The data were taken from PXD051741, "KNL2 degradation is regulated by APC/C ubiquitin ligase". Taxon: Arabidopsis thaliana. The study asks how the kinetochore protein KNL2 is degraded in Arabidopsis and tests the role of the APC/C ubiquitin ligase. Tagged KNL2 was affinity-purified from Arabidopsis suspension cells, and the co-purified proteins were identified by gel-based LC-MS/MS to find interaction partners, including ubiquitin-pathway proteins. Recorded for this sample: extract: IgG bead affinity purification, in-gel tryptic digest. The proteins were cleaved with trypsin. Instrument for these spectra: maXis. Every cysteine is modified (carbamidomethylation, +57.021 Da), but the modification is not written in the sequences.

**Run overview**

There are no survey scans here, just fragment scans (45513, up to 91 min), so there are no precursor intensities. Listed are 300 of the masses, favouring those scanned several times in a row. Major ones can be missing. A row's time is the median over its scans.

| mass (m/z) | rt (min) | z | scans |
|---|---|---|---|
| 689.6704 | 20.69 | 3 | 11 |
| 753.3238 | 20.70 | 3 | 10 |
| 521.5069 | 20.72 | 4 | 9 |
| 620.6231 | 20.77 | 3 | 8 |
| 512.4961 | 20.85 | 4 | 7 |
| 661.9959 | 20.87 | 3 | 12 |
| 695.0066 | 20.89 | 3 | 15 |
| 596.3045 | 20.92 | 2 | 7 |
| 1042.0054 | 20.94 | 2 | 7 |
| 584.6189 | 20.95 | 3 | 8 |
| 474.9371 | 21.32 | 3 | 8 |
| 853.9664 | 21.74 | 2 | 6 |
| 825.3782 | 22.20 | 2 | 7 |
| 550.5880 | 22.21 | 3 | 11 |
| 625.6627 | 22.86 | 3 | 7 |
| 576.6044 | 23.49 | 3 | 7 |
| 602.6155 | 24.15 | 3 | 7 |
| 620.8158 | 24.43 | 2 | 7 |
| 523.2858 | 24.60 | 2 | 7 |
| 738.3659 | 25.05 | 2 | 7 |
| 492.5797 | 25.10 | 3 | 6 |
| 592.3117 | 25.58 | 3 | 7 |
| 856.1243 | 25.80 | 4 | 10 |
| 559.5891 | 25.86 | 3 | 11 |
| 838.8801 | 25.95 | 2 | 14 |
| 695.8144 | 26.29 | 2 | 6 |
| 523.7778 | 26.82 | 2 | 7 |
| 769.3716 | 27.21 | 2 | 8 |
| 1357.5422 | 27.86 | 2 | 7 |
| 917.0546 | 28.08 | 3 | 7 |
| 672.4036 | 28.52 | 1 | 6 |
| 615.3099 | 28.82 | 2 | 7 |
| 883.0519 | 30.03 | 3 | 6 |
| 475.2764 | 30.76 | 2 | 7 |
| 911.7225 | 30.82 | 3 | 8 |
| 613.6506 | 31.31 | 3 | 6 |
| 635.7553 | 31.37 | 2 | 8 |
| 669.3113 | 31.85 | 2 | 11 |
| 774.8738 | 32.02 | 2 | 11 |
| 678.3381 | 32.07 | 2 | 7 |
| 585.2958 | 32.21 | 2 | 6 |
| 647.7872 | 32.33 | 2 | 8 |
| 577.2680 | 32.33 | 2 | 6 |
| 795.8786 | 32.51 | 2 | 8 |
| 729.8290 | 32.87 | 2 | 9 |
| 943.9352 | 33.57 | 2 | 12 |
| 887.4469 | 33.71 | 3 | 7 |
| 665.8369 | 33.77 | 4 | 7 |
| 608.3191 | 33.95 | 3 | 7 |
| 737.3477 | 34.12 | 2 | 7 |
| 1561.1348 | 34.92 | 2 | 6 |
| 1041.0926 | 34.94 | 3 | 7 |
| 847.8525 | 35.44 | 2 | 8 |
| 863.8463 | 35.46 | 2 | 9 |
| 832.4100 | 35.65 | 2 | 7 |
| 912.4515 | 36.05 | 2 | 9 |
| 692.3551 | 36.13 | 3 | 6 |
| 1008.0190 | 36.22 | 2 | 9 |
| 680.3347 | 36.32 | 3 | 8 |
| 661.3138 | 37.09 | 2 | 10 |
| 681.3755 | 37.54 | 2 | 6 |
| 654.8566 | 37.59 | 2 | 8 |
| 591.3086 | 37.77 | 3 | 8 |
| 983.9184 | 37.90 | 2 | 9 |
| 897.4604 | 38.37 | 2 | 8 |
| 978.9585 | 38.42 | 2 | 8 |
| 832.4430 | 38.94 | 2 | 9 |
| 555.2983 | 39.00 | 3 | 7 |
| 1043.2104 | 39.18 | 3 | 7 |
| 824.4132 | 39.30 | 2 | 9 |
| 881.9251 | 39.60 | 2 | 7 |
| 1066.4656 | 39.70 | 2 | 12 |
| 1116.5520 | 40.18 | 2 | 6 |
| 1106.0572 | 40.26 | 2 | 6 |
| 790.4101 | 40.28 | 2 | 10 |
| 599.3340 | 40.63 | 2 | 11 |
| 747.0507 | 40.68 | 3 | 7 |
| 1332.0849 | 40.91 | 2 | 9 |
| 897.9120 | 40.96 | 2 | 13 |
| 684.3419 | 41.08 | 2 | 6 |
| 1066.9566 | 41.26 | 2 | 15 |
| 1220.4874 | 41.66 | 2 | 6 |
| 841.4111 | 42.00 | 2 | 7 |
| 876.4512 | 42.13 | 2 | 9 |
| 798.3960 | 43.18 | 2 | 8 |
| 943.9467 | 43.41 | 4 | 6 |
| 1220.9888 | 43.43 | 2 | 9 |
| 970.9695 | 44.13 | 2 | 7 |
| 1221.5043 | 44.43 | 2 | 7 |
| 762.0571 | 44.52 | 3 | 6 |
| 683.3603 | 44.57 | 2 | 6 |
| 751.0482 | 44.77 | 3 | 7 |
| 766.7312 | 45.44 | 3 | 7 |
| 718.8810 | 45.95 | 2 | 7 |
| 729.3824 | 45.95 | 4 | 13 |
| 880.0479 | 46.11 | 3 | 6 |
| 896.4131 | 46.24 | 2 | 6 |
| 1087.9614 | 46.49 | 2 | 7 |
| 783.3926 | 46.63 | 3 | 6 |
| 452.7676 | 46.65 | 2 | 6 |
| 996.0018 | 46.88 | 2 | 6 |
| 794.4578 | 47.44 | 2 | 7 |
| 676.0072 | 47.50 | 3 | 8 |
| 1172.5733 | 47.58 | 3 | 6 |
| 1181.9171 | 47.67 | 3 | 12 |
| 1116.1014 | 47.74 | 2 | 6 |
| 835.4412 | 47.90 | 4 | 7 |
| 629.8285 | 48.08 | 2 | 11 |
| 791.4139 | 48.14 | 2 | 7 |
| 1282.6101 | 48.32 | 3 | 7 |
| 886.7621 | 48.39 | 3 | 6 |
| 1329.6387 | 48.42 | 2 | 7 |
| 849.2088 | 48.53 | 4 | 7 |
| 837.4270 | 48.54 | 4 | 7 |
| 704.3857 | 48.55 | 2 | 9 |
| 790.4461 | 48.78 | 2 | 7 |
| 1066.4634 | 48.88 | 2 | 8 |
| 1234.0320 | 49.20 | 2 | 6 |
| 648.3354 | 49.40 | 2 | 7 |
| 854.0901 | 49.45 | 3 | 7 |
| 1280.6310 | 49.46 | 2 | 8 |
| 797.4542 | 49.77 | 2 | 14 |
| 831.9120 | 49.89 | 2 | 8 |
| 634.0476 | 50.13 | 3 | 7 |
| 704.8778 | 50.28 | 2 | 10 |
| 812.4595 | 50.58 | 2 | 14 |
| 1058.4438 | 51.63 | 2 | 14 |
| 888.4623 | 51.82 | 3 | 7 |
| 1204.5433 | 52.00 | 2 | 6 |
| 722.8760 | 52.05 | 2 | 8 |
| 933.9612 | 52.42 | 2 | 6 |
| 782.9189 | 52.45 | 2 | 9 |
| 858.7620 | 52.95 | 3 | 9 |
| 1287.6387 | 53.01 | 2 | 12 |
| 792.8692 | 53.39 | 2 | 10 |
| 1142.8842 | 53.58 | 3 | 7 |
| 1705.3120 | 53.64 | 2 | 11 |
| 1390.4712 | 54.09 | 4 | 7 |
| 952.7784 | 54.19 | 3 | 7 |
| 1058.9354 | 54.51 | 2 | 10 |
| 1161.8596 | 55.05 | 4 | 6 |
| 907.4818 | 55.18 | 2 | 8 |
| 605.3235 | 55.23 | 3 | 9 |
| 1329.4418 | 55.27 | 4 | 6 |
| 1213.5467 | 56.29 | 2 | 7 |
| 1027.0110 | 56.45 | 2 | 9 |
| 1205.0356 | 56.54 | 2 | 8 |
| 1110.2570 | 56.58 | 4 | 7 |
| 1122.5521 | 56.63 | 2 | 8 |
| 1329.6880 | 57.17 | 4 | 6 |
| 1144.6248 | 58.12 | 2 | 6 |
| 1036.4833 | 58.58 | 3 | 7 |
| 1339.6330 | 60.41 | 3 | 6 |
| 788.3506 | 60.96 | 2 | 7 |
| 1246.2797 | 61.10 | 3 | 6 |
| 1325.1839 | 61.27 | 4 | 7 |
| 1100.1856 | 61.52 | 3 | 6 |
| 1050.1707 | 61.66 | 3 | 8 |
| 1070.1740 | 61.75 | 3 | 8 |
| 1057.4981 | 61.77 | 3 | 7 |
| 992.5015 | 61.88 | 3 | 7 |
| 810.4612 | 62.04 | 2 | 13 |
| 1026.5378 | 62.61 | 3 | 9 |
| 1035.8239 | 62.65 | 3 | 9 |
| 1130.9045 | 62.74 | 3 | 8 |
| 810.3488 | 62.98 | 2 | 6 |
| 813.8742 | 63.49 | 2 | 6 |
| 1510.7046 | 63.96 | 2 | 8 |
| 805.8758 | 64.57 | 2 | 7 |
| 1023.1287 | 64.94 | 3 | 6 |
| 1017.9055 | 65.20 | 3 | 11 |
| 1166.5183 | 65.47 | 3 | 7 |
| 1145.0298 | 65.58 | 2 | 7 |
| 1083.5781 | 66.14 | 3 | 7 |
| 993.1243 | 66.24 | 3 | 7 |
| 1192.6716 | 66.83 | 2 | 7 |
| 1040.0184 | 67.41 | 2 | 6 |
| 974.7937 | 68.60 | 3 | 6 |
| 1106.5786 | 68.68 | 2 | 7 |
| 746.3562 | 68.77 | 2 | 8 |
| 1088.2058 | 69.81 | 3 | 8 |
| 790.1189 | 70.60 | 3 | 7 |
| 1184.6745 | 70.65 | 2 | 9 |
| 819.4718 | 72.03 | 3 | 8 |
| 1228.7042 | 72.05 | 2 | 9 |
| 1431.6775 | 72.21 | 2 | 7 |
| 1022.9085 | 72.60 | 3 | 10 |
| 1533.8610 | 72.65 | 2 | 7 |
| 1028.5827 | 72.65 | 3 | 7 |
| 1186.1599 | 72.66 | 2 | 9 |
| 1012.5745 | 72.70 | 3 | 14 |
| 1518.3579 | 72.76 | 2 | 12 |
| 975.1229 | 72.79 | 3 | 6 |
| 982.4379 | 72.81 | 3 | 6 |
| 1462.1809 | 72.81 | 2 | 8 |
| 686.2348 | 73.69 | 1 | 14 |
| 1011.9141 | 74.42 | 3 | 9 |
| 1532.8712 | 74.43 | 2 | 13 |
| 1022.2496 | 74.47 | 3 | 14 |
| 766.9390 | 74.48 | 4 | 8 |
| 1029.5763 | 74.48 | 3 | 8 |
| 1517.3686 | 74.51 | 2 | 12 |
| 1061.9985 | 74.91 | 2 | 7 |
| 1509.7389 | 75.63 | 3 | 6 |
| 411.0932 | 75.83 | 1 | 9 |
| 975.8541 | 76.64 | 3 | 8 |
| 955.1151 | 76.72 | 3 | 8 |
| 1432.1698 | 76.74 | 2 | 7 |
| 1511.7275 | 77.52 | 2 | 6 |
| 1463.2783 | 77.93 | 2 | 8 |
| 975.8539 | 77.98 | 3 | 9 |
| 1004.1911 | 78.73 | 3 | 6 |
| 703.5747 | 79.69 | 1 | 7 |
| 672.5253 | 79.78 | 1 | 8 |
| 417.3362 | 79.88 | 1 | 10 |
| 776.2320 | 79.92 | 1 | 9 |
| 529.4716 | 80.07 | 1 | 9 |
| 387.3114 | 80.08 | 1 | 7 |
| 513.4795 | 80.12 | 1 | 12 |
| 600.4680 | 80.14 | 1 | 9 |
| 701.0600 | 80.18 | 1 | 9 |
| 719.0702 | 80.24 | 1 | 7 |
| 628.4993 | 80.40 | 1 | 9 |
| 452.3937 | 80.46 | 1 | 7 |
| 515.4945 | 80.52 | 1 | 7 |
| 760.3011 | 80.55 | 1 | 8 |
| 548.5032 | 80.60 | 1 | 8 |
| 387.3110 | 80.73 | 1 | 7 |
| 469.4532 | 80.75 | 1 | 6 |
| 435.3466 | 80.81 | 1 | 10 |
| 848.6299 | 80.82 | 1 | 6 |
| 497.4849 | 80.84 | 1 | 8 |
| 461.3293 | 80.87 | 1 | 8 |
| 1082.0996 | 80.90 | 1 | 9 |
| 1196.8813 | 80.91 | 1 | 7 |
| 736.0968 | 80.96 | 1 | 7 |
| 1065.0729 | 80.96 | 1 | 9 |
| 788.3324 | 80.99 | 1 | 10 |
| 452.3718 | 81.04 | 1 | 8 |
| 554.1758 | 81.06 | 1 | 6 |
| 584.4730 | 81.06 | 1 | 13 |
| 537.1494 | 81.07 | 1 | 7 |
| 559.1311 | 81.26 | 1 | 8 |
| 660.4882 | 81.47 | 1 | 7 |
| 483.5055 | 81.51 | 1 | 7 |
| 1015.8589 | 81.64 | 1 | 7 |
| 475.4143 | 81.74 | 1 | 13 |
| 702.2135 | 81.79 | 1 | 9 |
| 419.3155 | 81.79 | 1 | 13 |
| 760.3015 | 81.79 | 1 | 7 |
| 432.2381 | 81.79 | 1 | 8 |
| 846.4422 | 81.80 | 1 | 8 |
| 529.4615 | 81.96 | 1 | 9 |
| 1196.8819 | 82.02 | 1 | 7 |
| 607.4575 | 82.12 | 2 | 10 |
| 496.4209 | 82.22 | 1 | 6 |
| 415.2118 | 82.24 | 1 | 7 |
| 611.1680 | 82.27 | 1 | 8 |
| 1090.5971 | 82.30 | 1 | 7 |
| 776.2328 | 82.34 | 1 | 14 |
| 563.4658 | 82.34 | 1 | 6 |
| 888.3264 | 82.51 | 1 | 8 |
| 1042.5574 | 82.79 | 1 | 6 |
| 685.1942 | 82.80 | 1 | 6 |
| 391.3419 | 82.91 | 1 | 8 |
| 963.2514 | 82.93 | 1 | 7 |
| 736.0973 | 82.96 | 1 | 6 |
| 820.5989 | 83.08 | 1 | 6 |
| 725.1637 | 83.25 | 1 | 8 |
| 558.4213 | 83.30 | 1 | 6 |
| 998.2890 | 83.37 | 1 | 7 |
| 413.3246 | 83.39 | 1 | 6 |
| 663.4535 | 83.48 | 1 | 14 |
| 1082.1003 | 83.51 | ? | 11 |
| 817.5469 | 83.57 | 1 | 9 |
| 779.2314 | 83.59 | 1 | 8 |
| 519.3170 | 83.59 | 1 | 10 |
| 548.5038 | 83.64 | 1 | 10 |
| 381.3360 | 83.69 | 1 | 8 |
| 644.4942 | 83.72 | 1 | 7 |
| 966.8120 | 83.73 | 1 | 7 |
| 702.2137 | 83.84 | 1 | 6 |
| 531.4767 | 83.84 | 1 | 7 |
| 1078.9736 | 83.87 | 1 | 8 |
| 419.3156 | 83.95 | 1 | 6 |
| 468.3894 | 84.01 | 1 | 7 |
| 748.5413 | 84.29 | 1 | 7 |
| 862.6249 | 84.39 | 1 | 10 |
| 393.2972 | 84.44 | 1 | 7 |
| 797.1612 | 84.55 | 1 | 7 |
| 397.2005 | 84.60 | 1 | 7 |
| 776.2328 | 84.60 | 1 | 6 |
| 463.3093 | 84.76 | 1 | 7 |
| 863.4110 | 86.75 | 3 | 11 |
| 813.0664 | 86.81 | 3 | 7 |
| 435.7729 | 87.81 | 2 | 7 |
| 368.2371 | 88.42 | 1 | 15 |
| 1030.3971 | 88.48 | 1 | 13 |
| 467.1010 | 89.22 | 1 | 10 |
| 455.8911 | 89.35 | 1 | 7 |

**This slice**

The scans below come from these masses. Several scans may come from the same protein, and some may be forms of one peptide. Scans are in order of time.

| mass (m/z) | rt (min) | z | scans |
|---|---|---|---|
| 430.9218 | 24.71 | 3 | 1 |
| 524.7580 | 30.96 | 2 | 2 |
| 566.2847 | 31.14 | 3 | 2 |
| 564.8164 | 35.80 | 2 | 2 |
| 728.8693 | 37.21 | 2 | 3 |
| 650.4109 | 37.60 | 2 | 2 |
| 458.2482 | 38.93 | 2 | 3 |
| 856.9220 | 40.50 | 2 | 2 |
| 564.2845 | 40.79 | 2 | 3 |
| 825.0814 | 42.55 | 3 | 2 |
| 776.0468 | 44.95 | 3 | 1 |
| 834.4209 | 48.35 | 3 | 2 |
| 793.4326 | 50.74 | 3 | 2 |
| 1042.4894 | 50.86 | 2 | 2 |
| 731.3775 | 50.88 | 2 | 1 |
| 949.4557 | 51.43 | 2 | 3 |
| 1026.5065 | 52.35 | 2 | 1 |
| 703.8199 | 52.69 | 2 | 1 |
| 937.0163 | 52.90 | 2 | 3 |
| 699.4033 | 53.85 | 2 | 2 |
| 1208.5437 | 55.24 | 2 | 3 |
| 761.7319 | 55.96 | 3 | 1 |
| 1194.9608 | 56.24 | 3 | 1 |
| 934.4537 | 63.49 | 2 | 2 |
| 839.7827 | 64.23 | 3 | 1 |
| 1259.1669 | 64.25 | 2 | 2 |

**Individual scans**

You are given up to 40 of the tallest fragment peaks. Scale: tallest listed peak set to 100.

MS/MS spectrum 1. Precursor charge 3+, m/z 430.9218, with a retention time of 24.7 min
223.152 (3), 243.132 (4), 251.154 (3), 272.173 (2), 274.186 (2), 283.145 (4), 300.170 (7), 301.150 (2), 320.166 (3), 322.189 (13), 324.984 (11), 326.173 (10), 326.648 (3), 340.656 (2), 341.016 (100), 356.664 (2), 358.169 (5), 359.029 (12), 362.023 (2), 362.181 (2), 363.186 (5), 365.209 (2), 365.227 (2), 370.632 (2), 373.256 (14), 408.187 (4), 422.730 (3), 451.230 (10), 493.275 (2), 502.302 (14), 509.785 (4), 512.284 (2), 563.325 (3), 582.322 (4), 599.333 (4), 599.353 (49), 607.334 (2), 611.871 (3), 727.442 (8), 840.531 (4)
Fragment assignments:
y2	274.186
y3	373.256
y4	502.302
y5	599.353
y6	727.442
y7	840.531
b3	322.189
b4	451.230
y5-NH3	582.322
int(PEV)	326.173
int(HIEI)	493.275
Top hit: AHIEIKPEVVR
Probability correct: 99%
Source protein: 65-kDa microtubule-associated protein 2 (MAP65-2, Q8LEG3)

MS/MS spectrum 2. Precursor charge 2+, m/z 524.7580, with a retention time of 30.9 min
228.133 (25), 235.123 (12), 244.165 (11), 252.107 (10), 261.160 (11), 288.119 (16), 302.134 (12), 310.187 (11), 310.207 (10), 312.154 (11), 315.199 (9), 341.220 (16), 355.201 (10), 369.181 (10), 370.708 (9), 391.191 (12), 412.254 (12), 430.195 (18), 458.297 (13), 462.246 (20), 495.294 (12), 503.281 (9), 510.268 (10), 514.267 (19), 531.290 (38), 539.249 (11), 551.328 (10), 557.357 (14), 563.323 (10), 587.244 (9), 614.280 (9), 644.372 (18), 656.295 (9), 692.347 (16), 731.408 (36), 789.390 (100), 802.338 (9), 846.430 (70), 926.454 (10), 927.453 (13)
Fragment assignments:
y4	531.290
y5	644.372
y6	731.408
y7	846.430
y4-NH3	514.267
int(INL)	341.220
int(DSIN)	430.195
Top hit: AMDSINLER
Probability correct: 99%
Source protein: Elongation factor family protein (EMB2785, F4IPW5)

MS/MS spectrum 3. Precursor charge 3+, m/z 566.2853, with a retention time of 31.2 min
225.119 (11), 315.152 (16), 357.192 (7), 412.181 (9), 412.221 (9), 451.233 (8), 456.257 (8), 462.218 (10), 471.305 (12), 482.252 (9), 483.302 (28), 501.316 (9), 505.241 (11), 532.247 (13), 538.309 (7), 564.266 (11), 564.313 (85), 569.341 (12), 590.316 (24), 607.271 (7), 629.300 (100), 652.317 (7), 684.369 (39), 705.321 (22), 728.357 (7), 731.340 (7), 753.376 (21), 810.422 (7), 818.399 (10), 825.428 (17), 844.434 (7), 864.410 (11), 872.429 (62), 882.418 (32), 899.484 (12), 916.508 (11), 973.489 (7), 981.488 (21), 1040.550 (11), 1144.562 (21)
Fragment assignments:
y5	532.247
y6	629.300
y6++	315.152
y8	825.428
b3	357.192
b4	456.257
b5	569.341
b6	684.369
b8	872.429
a8	844.434
Top hit: RAEVIDMGPVPGNEGR
Probability correct: 99%
Source protein: Elongation factor family protein (EMB2785, F4IPW5)

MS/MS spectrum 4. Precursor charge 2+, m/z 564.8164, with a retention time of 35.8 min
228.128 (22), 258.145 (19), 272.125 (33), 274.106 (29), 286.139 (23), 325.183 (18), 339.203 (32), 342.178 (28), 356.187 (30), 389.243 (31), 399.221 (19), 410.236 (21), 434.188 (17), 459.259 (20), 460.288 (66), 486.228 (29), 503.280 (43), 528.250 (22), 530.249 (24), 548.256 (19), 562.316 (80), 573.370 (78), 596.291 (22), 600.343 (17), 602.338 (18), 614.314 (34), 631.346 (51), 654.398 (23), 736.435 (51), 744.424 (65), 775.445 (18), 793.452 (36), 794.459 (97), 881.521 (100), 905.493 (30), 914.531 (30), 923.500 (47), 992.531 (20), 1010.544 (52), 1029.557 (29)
Fragment assignments:
y3	389.243
y4	503.280
y5	631.346
y6	744.424
y8	914.531
y9	1029.557
b3	272.125
y2-H2O	258.145
y5-NH3	614.314
int(DGL)	286.139
int(DGLI)	399.221
Top hit: VDGLIQNLEK
Probability correct: 99%
Source protein: Mitochondrial proton/calcium exchanger protein (LETM1, F4J9G6)

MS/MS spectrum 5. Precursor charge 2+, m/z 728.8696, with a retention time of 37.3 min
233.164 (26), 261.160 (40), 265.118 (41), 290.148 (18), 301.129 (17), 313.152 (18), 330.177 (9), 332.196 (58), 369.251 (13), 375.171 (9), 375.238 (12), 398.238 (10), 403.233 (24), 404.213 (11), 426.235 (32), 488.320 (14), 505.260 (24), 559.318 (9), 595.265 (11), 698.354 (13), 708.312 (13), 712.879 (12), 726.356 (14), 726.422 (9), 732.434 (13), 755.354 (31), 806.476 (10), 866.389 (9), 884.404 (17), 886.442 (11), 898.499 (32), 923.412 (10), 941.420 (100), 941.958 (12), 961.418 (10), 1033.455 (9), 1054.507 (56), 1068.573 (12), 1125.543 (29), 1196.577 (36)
Fragment assignments:
y3	404.213
y4	505.260
y6	755.354
y7	884.404
y8	941.420
y9	1054.507
y10	1125.543
y11	1196.577
b2	261.160
b3	332.196
b4	403.233
y7-H2O	866.389
y8-H2O	923.412
a2	233.164
a4	375.238
int(YT)	265.118
int(FAA)	290.148
Top hit: LFAALGESYTQEK
Probability correct: 99%
Source protein: Phenylalanine--tRNA ligase beta subunit, cytoplasmic (At1g72550, Q9SGE9)

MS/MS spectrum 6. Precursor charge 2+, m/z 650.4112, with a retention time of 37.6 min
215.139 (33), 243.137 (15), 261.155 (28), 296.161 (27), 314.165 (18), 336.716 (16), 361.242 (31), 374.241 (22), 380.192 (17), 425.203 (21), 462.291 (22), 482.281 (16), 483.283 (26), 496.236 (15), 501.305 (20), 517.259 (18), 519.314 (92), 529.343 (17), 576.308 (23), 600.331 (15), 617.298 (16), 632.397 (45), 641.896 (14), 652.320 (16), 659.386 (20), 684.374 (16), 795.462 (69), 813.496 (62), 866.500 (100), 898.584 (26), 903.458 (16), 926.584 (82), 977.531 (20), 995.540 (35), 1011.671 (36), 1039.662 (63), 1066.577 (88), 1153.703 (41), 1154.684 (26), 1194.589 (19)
Fragment assignments:
y2	261.155
y3	374.241
b7	813.496
b8	926.584
b9	1039.662
b10	1153.703
a8	898.584
a9	1011.671
parent-NH3++	641.896
Top hit: YGLRPILLLNK
Probability correct: 90%
Source protein: Elongation factor family protein (EMB2785, F4IPW5)

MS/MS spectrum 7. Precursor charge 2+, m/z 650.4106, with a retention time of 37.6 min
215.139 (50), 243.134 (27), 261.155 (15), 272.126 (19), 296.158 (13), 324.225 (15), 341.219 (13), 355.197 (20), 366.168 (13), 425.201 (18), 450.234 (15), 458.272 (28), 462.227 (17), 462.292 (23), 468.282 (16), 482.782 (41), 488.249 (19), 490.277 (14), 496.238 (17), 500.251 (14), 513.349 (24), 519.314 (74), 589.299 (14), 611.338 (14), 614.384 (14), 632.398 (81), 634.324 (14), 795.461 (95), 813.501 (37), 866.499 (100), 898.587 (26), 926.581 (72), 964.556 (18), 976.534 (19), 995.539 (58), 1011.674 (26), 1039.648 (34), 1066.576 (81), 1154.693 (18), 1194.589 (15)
The same precursor as scan 6 and at about the same time. The peaks in common include scan 6's b7, b8 and y2.
Fragment assignments:
y2	261.155
b4	490.277
b7	813.501
b8	926.581
a8	898.587
Top hit: YGLRPILLLNK
Probability correct: 90%
Source protein: Elongation factor family protein (EMB2785, F4IPW5)

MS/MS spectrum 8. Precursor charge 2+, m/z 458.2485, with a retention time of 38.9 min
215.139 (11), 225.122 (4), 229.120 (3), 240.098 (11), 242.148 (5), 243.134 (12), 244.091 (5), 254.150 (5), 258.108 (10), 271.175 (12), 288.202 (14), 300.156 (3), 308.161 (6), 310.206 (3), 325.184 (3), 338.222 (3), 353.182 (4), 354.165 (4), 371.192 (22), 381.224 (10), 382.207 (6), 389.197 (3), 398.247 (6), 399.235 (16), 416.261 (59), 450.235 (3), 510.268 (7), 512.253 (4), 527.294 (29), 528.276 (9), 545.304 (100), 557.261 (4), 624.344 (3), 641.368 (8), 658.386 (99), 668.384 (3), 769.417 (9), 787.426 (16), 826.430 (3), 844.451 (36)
Fragment assignments:
y2	288.202
y3	416.261
y4	545.304
y5	658.386
y6	787.426
b2	258.108
b3	371.192
y2-NH3	271.175
y3-H2O	398.247
y3-NH3	399.235
y4-H2O	527.294
y4-NH3	528.276
y6-H2O	769.417
b2-H2O	240.098
b3-H2O	353.182
b3-NH3	354.165
int(EL-CO)	215.139
int(EL-H2O)	225.122
int(QL)	242.148
int(EL)	243.134
Top hit: QELEQLR
Probability correct: 50%
Next best: QELEQIR [50%]
I/L variants: identical fragment masses.
Source protein: Transcription factor GTE11 (GTE11, Q93ZB7) (or a close relative)

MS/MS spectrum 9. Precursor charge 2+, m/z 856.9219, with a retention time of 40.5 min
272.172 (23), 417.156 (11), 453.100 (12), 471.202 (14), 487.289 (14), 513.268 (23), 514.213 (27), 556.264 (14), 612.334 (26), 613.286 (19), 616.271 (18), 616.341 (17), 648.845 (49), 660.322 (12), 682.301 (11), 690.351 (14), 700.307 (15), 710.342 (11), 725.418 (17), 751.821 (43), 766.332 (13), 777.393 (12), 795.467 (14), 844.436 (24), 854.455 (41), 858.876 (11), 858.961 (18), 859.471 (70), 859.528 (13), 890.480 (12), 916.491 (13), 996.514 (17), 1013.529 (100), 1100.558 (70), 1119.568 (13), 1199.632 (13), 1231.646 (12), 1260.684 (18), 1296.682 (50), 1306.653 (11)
Fragment assignments:
y8	916.491
y9	1013.529
y10	1100.558
y11	1199.632
y12	1296.682
y12++	648.845
b4	417.156
b5	514.213
b6	613.286
b7	700.307
y9-NH3	996.514
b7-H2O	682.301
Top hit: VDDSPVSPTSGFTYIK
Probability correct: 90%
Source protein: Histone-lysine N-methyltransferase, H3 lysine-9 specific SUVH4 (SUVH4, Q8GZB6)

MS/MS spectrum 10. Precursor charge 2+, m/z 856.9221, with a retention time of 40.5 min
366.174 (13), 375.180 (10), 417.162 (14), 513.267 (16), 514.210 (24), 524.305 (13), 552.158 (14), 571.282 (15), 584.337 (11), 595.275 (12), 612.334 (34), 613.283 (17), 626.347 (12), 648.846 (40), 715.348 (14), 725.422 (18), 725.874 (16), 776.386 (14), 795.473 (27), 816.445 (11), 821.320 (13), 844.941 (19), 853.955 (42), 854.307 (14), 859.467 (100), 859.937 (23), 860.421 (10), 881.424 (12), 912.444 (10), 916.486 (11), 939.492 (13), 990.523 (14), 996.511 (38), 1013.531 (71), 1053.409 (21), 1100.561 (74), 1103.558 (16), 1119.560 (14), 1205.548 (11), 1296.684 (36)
The same precursor as scan 9 and at about the same time. Shared peaks include scan 9's b4, b5, b6, y8, y9, y10, y12 and y12++.
Fragment assignments:
y4	524.305
y8	916.486
y9	1013.531
y10	1100.561
y12	1296.684
y12++	648.846
b4	417.162
b5	514.210
b6	613.283
y9-NH3	996.511
b6-H2O	595.275
Top hit: VDDSPVSPTSGFTYIK
Probability correct: 90%
Source protein: Histone-lysine N-methyltransferase, H3 lysine-9 specific SUVH4 (SUVH4, Q8GZB6)

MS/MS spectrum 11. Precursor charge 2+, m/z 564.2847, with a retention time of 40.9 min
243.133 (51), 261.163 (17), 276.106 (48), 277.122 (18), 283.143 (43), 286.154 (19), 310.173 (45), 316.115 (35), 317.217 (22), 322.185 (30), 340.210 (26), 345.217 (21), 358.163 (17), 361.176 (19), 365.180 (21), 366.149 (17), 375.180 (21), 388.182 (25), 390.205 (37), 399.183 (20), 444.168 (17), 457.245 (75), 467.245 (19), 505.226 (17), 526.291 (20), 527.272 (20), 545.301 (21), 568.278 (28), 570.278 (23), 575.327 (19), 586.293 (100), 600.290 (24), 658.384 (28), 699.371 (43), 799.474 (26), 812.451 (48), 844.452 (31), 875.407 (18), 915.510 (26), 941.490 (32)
Fragment assignments:
y2	310.173
y3	457.245
y4	586.293
y5	699.371
y6	812.451
y7	941.490
b3	316.115
y4-H2O	568.278
int(DEL)	358.163
int(IEF)	390.205
Top hit: ADELIEFYK
Probability correct: 99%
Source protein: Phenylalanine--tRNA ligase beta subunit, cytoplasmic (At1g72550, Q9SGE9)

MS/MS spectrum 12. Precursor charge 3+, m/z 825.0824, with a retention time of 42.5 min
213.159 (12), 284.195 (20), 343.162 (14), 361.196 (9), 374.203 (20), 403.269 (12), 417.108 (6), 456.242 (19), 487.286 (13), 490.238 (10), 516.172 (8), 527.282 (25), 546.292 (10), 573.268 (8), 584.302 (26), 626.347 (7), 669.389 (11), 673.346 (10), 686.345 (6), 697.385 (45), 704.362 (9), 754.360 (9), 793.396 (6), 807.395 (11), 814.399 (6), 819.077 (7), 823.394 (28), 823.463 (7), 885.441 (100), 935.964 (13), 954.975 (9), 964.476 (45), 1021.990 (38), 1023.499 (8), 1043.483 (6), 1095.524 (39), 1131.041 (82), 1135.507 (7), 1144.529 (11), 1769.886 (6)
Fragment assignments:
y2	361.196
y3	490.238
y8	1043.483
y9	1144.529
y14++	793.396
y16	1769.886
y16++	885.441
y17++	935.964
y18++	964.476
y19++	1021.990
y20++	1095.524
y21++	1131.041
y21+++	754.360
b2	213.159
b3	284.195
b5	546.292
b7	704.362
b7-H2O	686.345
parent-H2O+++	819.077
int(GTPS)	343.162
Top hit: IVAFDGTPSAGTVLTTEHSVEWR
Probability correct: 99%
Source protein: hypothetical protein (AT9943_LOCUS7250, A0A7G2E9S6)

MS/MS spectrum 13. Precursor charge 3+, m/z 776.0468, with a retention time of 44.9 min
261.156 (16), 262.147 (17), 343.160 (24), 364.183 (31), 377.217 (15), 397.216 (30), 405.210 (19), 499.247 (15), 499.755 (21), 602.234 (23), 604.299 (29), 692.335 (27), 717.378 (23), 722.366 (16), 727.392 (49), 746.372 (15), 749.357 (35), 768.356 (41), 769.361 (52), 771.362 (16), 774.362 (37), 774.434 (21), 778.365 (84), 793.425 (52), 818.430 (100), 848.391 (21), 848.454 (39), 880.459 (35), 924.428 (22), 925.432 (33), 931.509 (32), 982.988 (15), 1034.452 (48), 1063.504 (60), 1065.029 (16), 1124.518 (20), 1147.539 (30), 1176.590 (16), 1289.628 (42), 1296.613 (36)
Fragment assignments:
y7	793.425
y7++	397.216
y8	880.459
y13++	722.366
y16++	925.432
y18++	1063.504
b3	364.183
int(QYI)	405.210
Top hit: SIYLDQYISSEFSPPVTSHR
Probability correct: 90%
Source protein: Vacuolar fusion protein MON1 homolog (MON1, Q9SKN1)

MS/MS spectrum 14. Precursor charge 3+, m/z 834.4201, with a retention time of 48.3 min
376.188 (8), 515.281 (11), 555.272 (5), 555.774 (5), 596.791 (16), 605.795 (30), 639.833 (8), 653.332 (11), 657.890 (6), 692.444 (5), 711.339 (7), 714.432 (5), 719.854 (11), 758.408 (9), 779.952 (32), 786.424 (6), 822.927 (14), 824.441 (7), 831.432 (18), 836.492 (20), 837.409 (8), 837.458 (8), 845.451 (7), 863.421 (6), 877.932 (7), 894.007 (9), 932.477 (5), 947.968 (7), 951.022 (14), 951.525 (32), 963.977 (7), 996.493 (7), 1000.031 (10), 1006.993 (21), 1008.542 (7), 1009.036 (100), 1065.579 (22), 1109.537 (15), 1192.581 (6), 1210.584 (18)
Fragment assignments:
y16++	863.421
y19++	1006.993
b3	376.188
y5-NH3	515.281
b7-H2O	758.408
Top hit: LDFLSTVTEVHPSLDEAN(+0.98)GVQTK
Probability correct: 30%
Source protein: 65-kDa microtubule-associated protein 2 (MAP65-2, Q8LEG3), if the peptide is right

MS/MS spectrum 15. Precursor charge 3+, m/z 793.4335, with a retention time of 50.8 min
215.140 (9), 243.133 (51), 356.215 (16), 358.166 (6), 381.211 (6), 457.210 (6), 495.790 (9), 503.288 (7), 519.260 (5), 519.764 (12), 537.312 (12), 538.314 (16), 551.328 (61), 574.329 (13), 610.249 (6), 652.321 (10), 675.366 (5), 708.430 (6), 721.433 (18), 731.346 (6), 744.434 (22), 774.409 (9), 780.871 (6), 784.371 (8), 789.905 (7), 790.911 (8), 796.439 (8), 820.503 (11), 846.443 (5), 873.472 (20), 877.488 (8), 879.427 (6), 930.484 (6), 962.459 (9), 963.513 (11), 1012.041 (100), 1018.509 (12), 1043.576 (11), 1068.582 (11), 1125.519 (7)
Fragment assignments:
y4	503.288
y5	574.329
y7	744.434
y8	873.472
y17++	963.513
y18++	1012.041
y19++	1068.582
b2	243.133
b3	356.215
b15++	846.443
a2	215.140
Top hit: IEIPANRPDLLCLEGLAQSLR
Probability correct: 90%
Source protein: Phenylalanine--tRNA ligase beta subunit, cytoplasmic (At1g72550, Q9SGE9)

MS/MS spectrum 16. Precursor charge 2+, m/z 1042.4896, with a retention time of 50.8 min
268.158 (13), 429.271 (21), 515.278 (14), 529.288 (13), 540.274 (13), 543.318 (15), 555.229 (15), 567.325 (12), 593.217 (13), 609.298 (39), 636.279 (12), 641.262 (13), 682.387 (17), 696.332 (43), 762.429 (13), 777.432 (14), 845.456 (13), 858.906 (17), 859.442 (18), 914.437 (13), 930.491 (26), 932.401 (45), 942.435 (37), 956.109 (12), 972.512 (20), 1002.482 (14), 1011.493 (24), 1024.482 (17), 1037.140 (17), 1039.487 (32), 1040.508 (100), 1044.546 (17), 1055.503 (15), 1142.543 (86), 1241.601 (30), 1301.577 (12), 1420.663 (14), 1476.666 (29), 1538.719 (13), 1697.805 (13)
Fragment assignments:
y6	682.387
y9	1055.503
y10	1142.543
y11	1241.601
y15++	858.906
b5	609.298
b6	696.332
b8	942.435
a8	914.437
Top hit: GFYQLSM(+15.99)VSEDEGAFLFK
Probability correct: 90%
Source protein: hypothetical protein (AT9943_LOCUS7250, A0A7G2E9S6)

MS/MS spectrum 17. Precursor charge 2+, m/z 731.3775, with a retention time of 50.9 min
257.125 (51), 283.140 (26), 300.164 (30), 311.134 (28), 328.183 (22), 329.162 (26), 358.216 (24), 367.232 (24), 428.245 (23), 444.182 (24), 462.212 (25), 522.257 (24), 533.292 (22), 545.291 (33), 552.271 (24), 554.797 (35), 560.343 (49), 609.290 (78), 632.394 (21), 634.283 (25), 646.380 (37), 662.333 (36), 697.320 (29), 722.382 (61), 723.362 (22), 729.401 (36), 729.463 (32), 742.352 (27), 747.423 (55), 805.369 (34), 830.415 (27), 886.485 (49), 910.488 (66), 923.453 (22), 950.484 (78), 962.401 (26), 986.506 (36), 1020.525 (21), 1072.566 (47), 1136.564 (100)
Fragment assignments:
y5	533.292
y6	646.380
y7	747.423
y8	910.488
y10++	554.797
b5	552.271
b6-H2O	697.320
Top hit: (-17.03)-QEIPTYTLADISK
Probability correct: 90%
Source protein: Phenylalanine--tRNA ligase beta subunit, cytoplasmic (At1g72550, Q9SGE9)

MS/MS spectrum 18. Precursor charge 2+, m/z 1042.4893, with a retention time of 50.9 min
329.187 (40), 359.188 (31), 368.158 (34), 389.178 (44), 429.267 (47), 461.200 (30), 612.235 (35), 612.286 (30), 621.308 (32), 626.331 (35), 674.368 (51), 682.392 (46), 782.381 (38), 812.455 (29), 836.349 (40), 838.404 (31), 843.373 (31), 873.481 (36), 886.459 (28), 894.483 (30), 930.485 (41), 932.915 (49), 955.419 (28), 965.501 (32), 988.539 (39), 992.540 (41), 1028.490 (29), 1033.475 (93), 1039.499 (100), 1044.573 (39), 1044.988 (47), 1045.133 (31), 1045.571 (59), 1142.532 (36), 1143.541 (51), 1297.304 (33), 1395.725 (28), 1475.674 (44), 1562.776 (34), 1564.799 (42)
Fragment assignments:
y6	682.392
y10	1142.532
y11++	621.308
y13	1475.674
b3	368.158
b7	843.373
parent-H2O++	1033.475
y10 isotope	1143.541
Top hit: GFYQLSM(+15.99)VSEDEGAFLFK
Probability correct: 90%
Source protein: hypothetical protein (AT9943_LOCUS7250, A0A7G2E9S6)

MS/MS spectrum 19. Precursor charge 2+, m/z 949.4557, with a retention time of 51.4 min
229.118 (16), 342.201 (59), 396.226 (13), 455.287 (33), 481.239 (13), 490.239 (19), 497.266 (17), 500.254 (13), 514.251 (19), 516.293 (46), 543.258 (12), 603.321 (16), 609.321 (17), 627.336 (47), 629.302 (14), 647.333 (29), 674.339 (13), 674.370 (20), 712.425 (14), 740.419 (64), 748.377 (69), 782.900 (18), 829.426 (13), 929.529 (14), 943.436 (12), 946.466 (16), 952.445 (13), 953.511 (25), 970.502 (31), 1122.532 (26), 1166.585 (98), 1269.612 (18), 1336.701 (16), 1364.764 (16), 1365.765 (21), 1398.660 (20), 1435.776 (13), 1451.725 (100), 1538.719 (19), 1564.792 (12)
Fragment assignments:
y4	516.293
y5	647.333
y6	748.377
y9	1122.532
y10	1269.612
y11	1398.660
b5	500.254
b6	629.302
Top hit: APLSMEFCTITMPFPR
Probability correct: 90%
Source protein: hypothetical protein (AT9943_LOCUS7250, A0A7G2E9S6)

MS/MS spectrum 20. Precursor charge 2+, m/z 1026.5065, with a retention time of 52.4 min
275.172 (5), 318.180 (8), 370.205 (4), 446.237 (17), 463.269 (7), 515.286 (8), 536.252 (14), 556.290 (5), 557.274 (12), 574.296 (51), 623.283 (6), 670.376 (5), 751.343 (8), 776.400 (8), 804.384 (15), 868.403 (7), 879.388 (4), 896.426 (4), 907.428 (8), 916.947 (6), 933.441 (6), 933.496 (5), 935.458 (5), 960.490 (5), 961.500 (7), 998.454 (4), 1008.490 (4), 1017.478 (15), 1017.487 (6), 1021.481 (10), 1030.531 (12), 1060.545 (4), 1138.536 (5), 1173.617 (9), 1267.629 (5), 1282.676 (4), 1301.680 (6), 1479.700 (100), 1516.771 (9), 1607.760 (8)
Fragment assignments:
y4	536.252
y5	623.283
y7	751.343
b10	1173.617
b11	1301.680
b14	1516.771
Top hit: VKDVENEVFLQGASPFSW
Probability correct: 90%
Source protein: Vacuolar fusion protein MON1 homolog (MON1, Q9SKN1)
Looks chimeric with: GFLQQPDFVNMMQEIQK/2 at m/z 1027.00, with y2 275.172, b3 318.180, b5 574.296, y6 776.400, y8 1021.481, y10 1267.629, y12 1479.700, y13 1607.760

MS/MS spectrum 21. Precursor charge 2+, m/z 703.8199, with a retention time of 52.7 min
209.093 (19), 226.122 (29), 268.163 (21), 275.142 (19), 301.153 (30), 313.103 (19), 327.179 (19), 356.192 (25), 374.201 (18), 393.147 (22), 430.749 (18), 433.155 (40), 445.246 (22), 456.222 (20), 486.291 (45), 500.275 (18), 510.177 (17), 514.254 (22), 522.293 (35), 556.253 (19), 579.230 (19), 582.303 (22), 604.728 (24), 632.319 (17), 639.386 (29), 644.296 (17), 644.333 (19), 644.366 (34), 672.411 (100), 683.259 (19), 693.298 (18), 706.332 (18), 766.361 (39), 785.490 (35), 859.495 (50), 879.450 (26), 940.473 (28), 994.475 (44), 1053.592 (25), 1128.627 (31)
Fragment assignments:
y4	522.293
y6	766.361
y7	879.450
y8	994.475
b5-H2O	510.177
Top hit: (-17.03)-QTAEDLDEFLDK
Probability correct: 90%
Source protein: Mitochondrial proton/calcium exchanger protein (LETM1, F4J9G6)

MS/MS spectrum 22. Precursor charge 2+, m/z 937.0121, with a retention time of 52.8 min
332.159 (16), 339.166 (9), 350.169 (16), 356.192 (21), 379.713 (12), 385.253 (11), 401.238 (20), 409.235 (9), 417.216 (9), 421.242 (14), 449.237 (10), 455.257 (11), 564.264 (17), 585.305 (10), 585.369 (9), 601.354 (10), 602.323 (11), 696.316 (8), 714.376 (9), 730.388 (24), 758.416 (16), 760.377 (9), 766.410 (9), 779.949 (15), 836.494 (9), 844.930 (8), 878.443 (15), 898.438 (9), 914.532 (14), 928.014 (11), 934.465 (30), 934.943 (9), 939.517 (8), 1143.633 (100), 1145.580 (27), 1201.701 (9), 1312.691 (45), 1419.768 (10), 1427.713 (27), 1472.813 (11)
Fragment assignments:
y10	1143.633
b3	356.192
b4	455.257
b5	602.323
b6	730.388
b3-NH3	339.166
b5-NH3	585.305
Top hit: QNIVFQPPLGNFVLMR
Probability correct: 90%
Source protein: hypothetical protein (AT9943_LOCUS7250, A0A7G2E9S6)

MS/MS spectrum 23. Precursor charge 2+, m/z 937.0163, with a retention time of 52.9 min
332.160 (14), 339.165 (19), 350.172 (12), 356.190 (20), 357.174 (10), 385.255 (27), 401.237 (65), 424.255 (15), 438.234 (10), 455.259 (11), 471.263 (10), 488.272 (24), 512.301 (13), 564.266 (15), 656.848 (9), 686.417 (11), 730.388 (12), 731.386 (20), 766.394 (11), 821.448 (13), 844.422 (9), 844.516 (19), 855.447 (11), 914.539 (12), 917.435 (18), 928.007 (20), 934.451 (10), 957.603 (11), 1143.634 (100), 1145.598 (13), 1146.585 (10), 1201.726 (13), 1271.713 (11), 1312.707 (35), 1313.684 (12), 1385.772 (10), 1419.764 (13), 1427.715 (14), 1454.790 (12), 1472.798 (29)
The same precursor as scan 22 and at about the same time. The peaks in common include that scan's b3, b4, b6 and y10.
Fragment assignments:
y10	1143.634
y11	1271.713
b3	356.190
b4	455.259
b6	730.388
b13	1454.790
b3-NH3	339.165
b4-NH3	438.234
parent-H2O++	928.007
Top hit: QNIVFQPPLGNFVLMR
Probability correct: 90%
Source protein: hypothetical protein (AT9943_LOCUS7250, A0A7G2E9S6)

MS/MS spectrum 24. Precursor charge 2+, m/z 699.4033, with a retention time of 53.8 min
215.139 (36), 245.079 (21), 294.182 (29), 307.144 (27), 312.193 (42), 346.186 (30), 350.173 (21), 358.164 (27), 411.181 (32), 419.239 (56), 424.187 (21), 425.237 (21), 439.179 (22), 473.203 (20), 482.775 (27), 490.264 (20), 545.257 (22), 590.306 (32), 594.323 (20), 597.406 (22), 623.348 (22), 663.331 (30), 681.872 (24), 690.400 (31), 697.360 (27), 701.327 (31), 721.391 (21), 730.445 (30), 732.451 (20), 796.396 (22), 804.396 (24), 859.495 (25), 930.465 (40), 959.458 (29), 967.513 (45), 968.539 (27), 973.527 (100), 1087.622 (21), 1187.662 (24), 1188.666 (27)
Fragment assignments:
y6	730.445
y7	859.495
y8	973.527
y10	1187.662
b3	312.193
b3-H2O	294.182
parent-H2O++	690.400
y10 isotope	1188.666
Top hit: PLTLNELTDLLR
Probability correct: 90%
Source protein: Phenylalanine--tRNA ligase beta subunit, cytoplasmic (At1g72550, Q9SGE9)

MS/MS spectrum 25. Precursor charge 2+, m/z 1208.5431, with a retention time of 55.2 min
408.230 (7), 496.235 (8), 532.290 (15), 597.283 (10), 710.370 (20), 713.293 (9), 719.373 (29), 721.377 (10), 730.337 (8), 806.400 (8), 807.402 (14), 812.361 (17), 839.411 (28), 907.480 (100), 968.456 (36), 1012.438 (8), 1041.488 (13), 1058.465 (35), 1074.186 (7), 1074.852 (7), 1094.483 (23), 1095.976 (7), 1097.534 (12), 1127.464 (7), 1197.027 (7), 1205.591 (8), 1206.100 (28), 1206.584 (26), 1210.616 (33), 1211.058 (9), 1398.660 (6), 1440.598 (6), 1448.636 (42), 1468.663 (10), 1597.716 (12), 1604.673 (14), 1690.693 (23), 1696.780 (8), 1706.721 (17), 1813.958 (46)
Fragment assignments:
y4	496.235
y6	730.337
y11	1448.636
y13	1706.721
y18++	1094.483
b6	597.283
b7	710.370
b8	839.411
b9	968.456
Top hit: DLPAAELEEPFCWQAYDYAK
Probability correct: 90%
Source protein: hypothetical protein (AT9943_LOCUS7250, A0A7G2E9S6)

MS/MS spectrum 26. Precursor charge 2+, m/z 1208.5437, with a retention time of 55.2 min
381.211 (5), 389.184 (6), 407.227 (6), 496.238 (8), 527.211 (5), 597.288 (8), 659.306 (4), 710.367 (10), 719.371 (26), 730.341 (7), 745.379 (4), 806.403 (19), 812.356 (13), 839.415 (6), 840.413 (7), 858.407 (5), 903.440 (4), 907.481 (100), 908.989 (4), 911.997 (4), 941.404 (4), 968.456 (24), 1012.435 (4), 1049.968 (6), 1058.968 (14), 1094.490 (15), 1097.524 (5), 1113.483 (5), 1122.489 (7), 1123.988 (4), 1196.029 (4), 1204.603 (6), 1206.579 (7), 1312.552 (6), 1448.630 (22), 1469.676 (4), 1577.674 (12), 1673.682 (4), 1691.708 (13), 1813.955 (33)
Same precursor as scan 25 and at about the same time. Shared peaks include scan 25's b6, b7, b8, b9, y4, y6, y11 and y18++.
Fragment assignments:
y3	381.211
y4	496.238
y5	659.306
y6	730.341
y7	858.407
y11	1448.630
y12	1577.674
y18++	1094.490
b6	597.288
b7	710.367
b8	839.415
b9	968.456
Top hit: DLPAAELEEPFCWQAYDYAK
Probability correct: 99%
Source protein: hypothetical protein (AT9943_LOCUS7250, A0A7G2E9S6)

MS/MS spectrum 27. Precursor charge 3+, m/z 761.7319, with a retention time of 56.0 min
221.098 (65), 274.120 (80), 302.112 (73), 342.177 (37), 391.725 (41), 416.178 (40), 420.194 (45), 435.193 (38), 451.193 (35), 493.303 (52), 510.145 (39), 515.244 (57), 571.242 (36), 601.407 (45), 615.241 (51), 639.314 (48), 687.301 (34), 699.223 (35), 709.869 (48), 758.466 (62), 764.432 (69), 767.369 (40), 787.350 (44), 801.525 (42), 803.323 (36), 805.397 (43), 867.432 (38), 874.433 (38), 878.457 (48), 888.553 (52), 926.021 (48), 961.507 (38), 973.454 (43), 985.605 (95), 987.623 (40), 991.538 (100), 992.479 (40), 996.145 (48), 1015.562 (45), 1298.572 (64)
Fragment assignments:
y5	601.407
y7	801.525
y8	888.553
y9	985.605
y9++	493.303
y17++	926.021
y18++	991.538
b2	302.112
b11	1298.572
a2	274.120
Top hit: DWMDLSLNHSVPSSLLILSR
Probability correct: 90%
Source protein: Mitochondrial proton/calcium exchanger protein (LETM1, F4J9G6)

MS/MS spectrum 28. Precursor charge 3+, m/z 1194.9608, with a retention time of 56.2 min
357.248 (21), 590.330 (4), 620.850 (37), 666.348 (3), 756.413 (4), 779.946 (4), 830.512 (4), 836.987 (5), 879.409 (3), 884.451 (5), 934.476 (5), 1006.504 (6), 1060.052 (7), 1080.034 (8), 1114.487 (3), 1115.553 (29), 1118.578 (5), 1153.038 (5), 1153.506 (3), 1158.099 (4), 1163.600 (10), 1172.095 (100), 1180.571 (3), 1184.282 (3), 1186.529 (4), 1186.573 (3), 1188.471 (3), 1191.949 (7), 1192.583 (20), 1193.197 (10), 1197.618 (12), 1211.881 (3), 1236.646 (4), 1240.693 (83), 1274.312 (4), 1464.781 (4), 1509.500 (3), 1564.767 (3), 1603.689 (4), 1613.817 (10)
Fragment assignments:
y3	357.248
y7	830.512
y11	1240.693
y11++	620.850
y19++	1060.052
b20++	1080.034
b21++	1115.553
b22++	1172.095
b30++	1613.817
b19-H2O++	1006.504
Top hit: SLVAIGTHDLDTLQGPFTYEALPPTDINFVPLK
Probability correct: 60%
Source protein: Phenylalanine--tRNA ligase beta subunit, cytoplasmic (At1g72550, Q9SGE9), if the peptide is right

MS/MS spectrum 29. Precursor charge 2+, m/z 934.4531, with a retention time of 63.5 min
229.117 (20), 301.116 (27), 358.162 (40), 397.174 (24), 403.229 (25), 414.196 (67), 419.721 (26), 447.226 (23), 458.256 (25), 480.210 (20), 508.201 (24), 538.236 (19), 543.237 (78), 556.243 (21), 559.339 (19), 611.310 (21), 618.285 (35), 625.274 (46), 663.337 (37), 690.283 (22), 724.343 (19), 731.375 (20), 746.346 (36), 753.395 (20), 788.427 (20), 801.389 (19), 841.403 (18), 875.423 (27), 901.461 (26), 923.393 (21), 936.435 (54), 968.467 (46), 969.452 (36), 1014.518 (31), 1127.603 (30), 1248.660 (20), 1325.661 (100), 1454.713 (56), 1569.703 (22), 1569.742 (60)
Fragment assignments:
y4	538.236
y5	625.274
y6	724.343
y8	968.467
y11	1325.661
y11++	663.337
y12	1454.713
y13	1569.742
b4	414.196
b5	543.237
b4-NH3	397.174
int(LD)	229.117
int(LDE)	358.162
Top hit: ANLDEPFLMLVSMMEK
Probability correct: 90%
Source protein: Elongation factor family protein (EMB2785, F4IPW5)

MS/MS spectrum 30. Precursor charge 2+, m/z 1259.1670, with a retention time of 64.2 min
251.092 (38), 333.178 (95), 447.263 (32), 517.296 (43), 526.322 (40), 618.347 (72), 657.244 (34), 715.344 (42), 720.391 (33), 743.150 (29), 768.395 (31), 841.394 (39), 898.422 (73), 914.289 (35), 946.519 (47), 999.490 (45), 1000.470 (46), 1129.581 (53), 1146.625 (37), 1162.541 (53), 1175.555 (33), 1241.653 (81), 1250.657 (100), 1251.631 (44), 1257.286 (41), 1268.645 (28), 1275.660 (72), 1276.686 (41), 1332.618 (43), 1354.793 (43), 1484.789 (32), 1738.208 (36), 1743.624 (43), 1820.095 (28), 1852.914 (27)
Fragment assignments:
y3	333.178
y5	517.296
y6	618.347
y9	946.519
y11	1146.625
y12	1275.660
b14	1484.789
parent-NH3++	1250.657
Top hit: AELLQTLSDATVELSNLTTALGEK
Probability correct: 90%
Source protein: 65-kDa microtubule-associated protein 2 (MAP65-2, Q8LEG3)

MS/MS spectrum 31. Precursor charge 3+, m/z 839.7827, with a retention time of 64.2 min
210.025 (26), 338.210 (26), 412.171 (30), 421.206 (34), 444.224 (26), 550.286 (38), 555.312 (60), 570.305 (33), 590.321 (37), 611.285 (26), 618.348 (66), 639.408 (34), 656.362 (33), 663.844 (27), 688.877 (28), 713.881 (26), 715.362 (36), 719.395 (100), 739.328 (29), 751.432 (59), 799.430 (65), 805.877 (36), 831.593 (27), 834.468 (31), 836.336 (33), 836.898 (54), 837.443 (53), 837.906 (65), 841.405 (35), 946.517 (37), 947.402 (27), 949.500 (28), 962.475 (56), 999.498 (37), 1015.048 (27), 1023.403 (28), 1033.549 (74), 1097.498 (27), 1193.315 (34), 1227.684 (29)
Fragment assignments:
y6	618.348
y7	719.395
y9	946.517
y10	1033.549
b5	555.312
b6	656.362
b7-H2O	751.432
Top hit: AELLQTLSDATVELSNLTTALGEK
Probability correct: 90%
Source protein: 65-kDa microtubule-associated protein 2 (MAP65-2, Q8LEG3)

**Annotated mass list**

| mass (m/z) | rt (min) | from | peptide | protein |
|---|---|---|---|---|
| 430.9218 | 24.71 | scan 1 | AHIEIKPEVVR | MAP65-2 |
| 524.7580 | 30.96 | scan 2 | AMDSINLER | Elongation factor family protein (F4IPW5) |
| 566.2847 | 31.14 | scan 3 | RAEVIDMGPVPGNEGR | Elongation factor family protein (F4IPW5) |
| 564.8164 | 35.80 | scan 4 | VDGLIQNLEK | LETM1 |
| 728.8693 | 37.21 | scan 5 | LFAALGESYTQEK | At1g72550 |
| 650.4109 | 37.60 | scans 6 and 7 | YGLRPILLLNK | Elongation factor family protein (F4IPW5) |
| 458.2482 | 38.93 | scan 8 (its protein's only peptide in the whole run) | QELEQLR (I or L uncertain) | GTE11 (or a close relative) (rests on one peptide) |
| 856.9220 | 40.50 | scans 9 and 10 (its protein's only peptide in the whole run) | VDDSPVSPTSGFTYIK | SUVH4 (rests on one peptide) |
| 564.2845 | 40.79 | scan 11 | ADELIEFYK | At1g72550 |
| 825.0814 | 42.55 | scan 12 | IVAFDGTPSAGTVLTTEHSVEWR | hypothetical protein (A0A7G2E9S6) |
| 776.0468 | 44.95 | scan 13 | SIYLDQYISSEFSPPVTSHR | MON1 |
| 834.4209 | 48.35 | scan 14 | LDFLSTVTEVHPSLDEAN(+0.98)GVQTK (only a guess) | MAP65-2, if the peptide is right |
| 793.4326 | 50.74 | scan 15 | IEIPANRPDLLCLEGLAQSLR | At1g72550 |
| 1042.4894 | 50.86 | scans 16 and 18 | GFYQLSM(+15.99)VSEDEGAFLFK | hypothetical protein (A0A7G2E9S6) |
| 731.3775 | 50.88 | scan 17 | (-17.03)-QEIPTYTLADISK | At1g72550 |
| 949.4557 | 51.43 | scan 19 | APLSMEFCTITMPFPR | hypothetical protein (A0A7G2E9S6) |
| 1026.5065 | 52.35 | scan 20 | VKDVENEVFLQGASPFSW | MON1 |
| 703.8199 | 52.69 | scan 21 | (-17.03)-QTAEDLDEFLDK | LETM1 |
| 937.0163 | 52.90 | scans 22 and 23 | QNIVFQPPLGNFVLMR | hypothetical protein (A0A7G2E9S6) |
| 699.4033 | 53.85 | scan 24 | PLTLNELTDLLR | At1g72550 |
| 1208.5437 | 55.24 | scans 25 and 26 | DLPAAELEEPFCWQAYDYAK | hypothetical protein (A0A7G2E9S6) |
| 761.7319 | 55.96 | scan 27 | DWMDLSLNHSVPSSLLILSR | LETM1 |
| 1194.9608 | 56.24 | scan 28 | SLVAIGTHDLDTLQGPFTYEALPPTDINFVPLK (uncertain) | At1g72550, if the peptide is right |
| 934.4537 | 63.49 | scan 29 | ANLDEPFLMLVSMMEK | Elongation factor family protein (F4IPW5) |
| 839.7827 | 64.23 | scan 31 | AELLQTLSDATVELSNLTTALGEK | MAP65-2 |
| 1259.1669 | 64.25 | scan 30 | AELLQTLSDATVELSNLTTALGEK | MAP65-2 |

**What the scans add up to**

- Scans 1, 30 and 31: 2 peptides of 65-kDa microtubule-associated protein 2 (MAP65-2, Q8LEG3). These scans cover residues 64-87 and 332-342 of its 578 residues. Scan 14 may belong here too.
- Scans 2, 3, 6, 7 and 29: 4 peptides of Elongation factor family protein (EMB2785, F4IPW5). These scans cover residues 92-100, 173-183, 260-275 and 487-502 of its 671 residues.
- Scans 4, 21 and 27: 3 peptides of Mitochondrial proton/calcium exchanger protein (LETM1, F4J9G6). These scans cover residues 336-347, 453-472 and 661-670 of its 760 residues.
- Scans 5, 11, 15, 17 and 24: 5 peptides of Phenylalanine--tRNA ligase beta subunit, cytoplasmic (At1g72550, Q9SGE9). These scans cover residues 11-23, 65-85, 91-103, 195-203 and 391-402 of its 598 residues. Scan 28 may belong here too.
- Scans 12, 16, 18, 19, 22, 23, 25 and 26: 5 peptides of hypothetical protein (AT9943_LOCUS7250, A0A7G2E9S6). These scans cover residues 936-951, 964-981, 990-1005, 1008-1030 and 1091-1110 of its 1166 residues.
- Scans 13 and 20: 2 peptides of Vacuolar fusion protein MON1 homolog (MON1, Q9SKN1). These scans cover residues 501-520 and 590-607 of its 607 residues.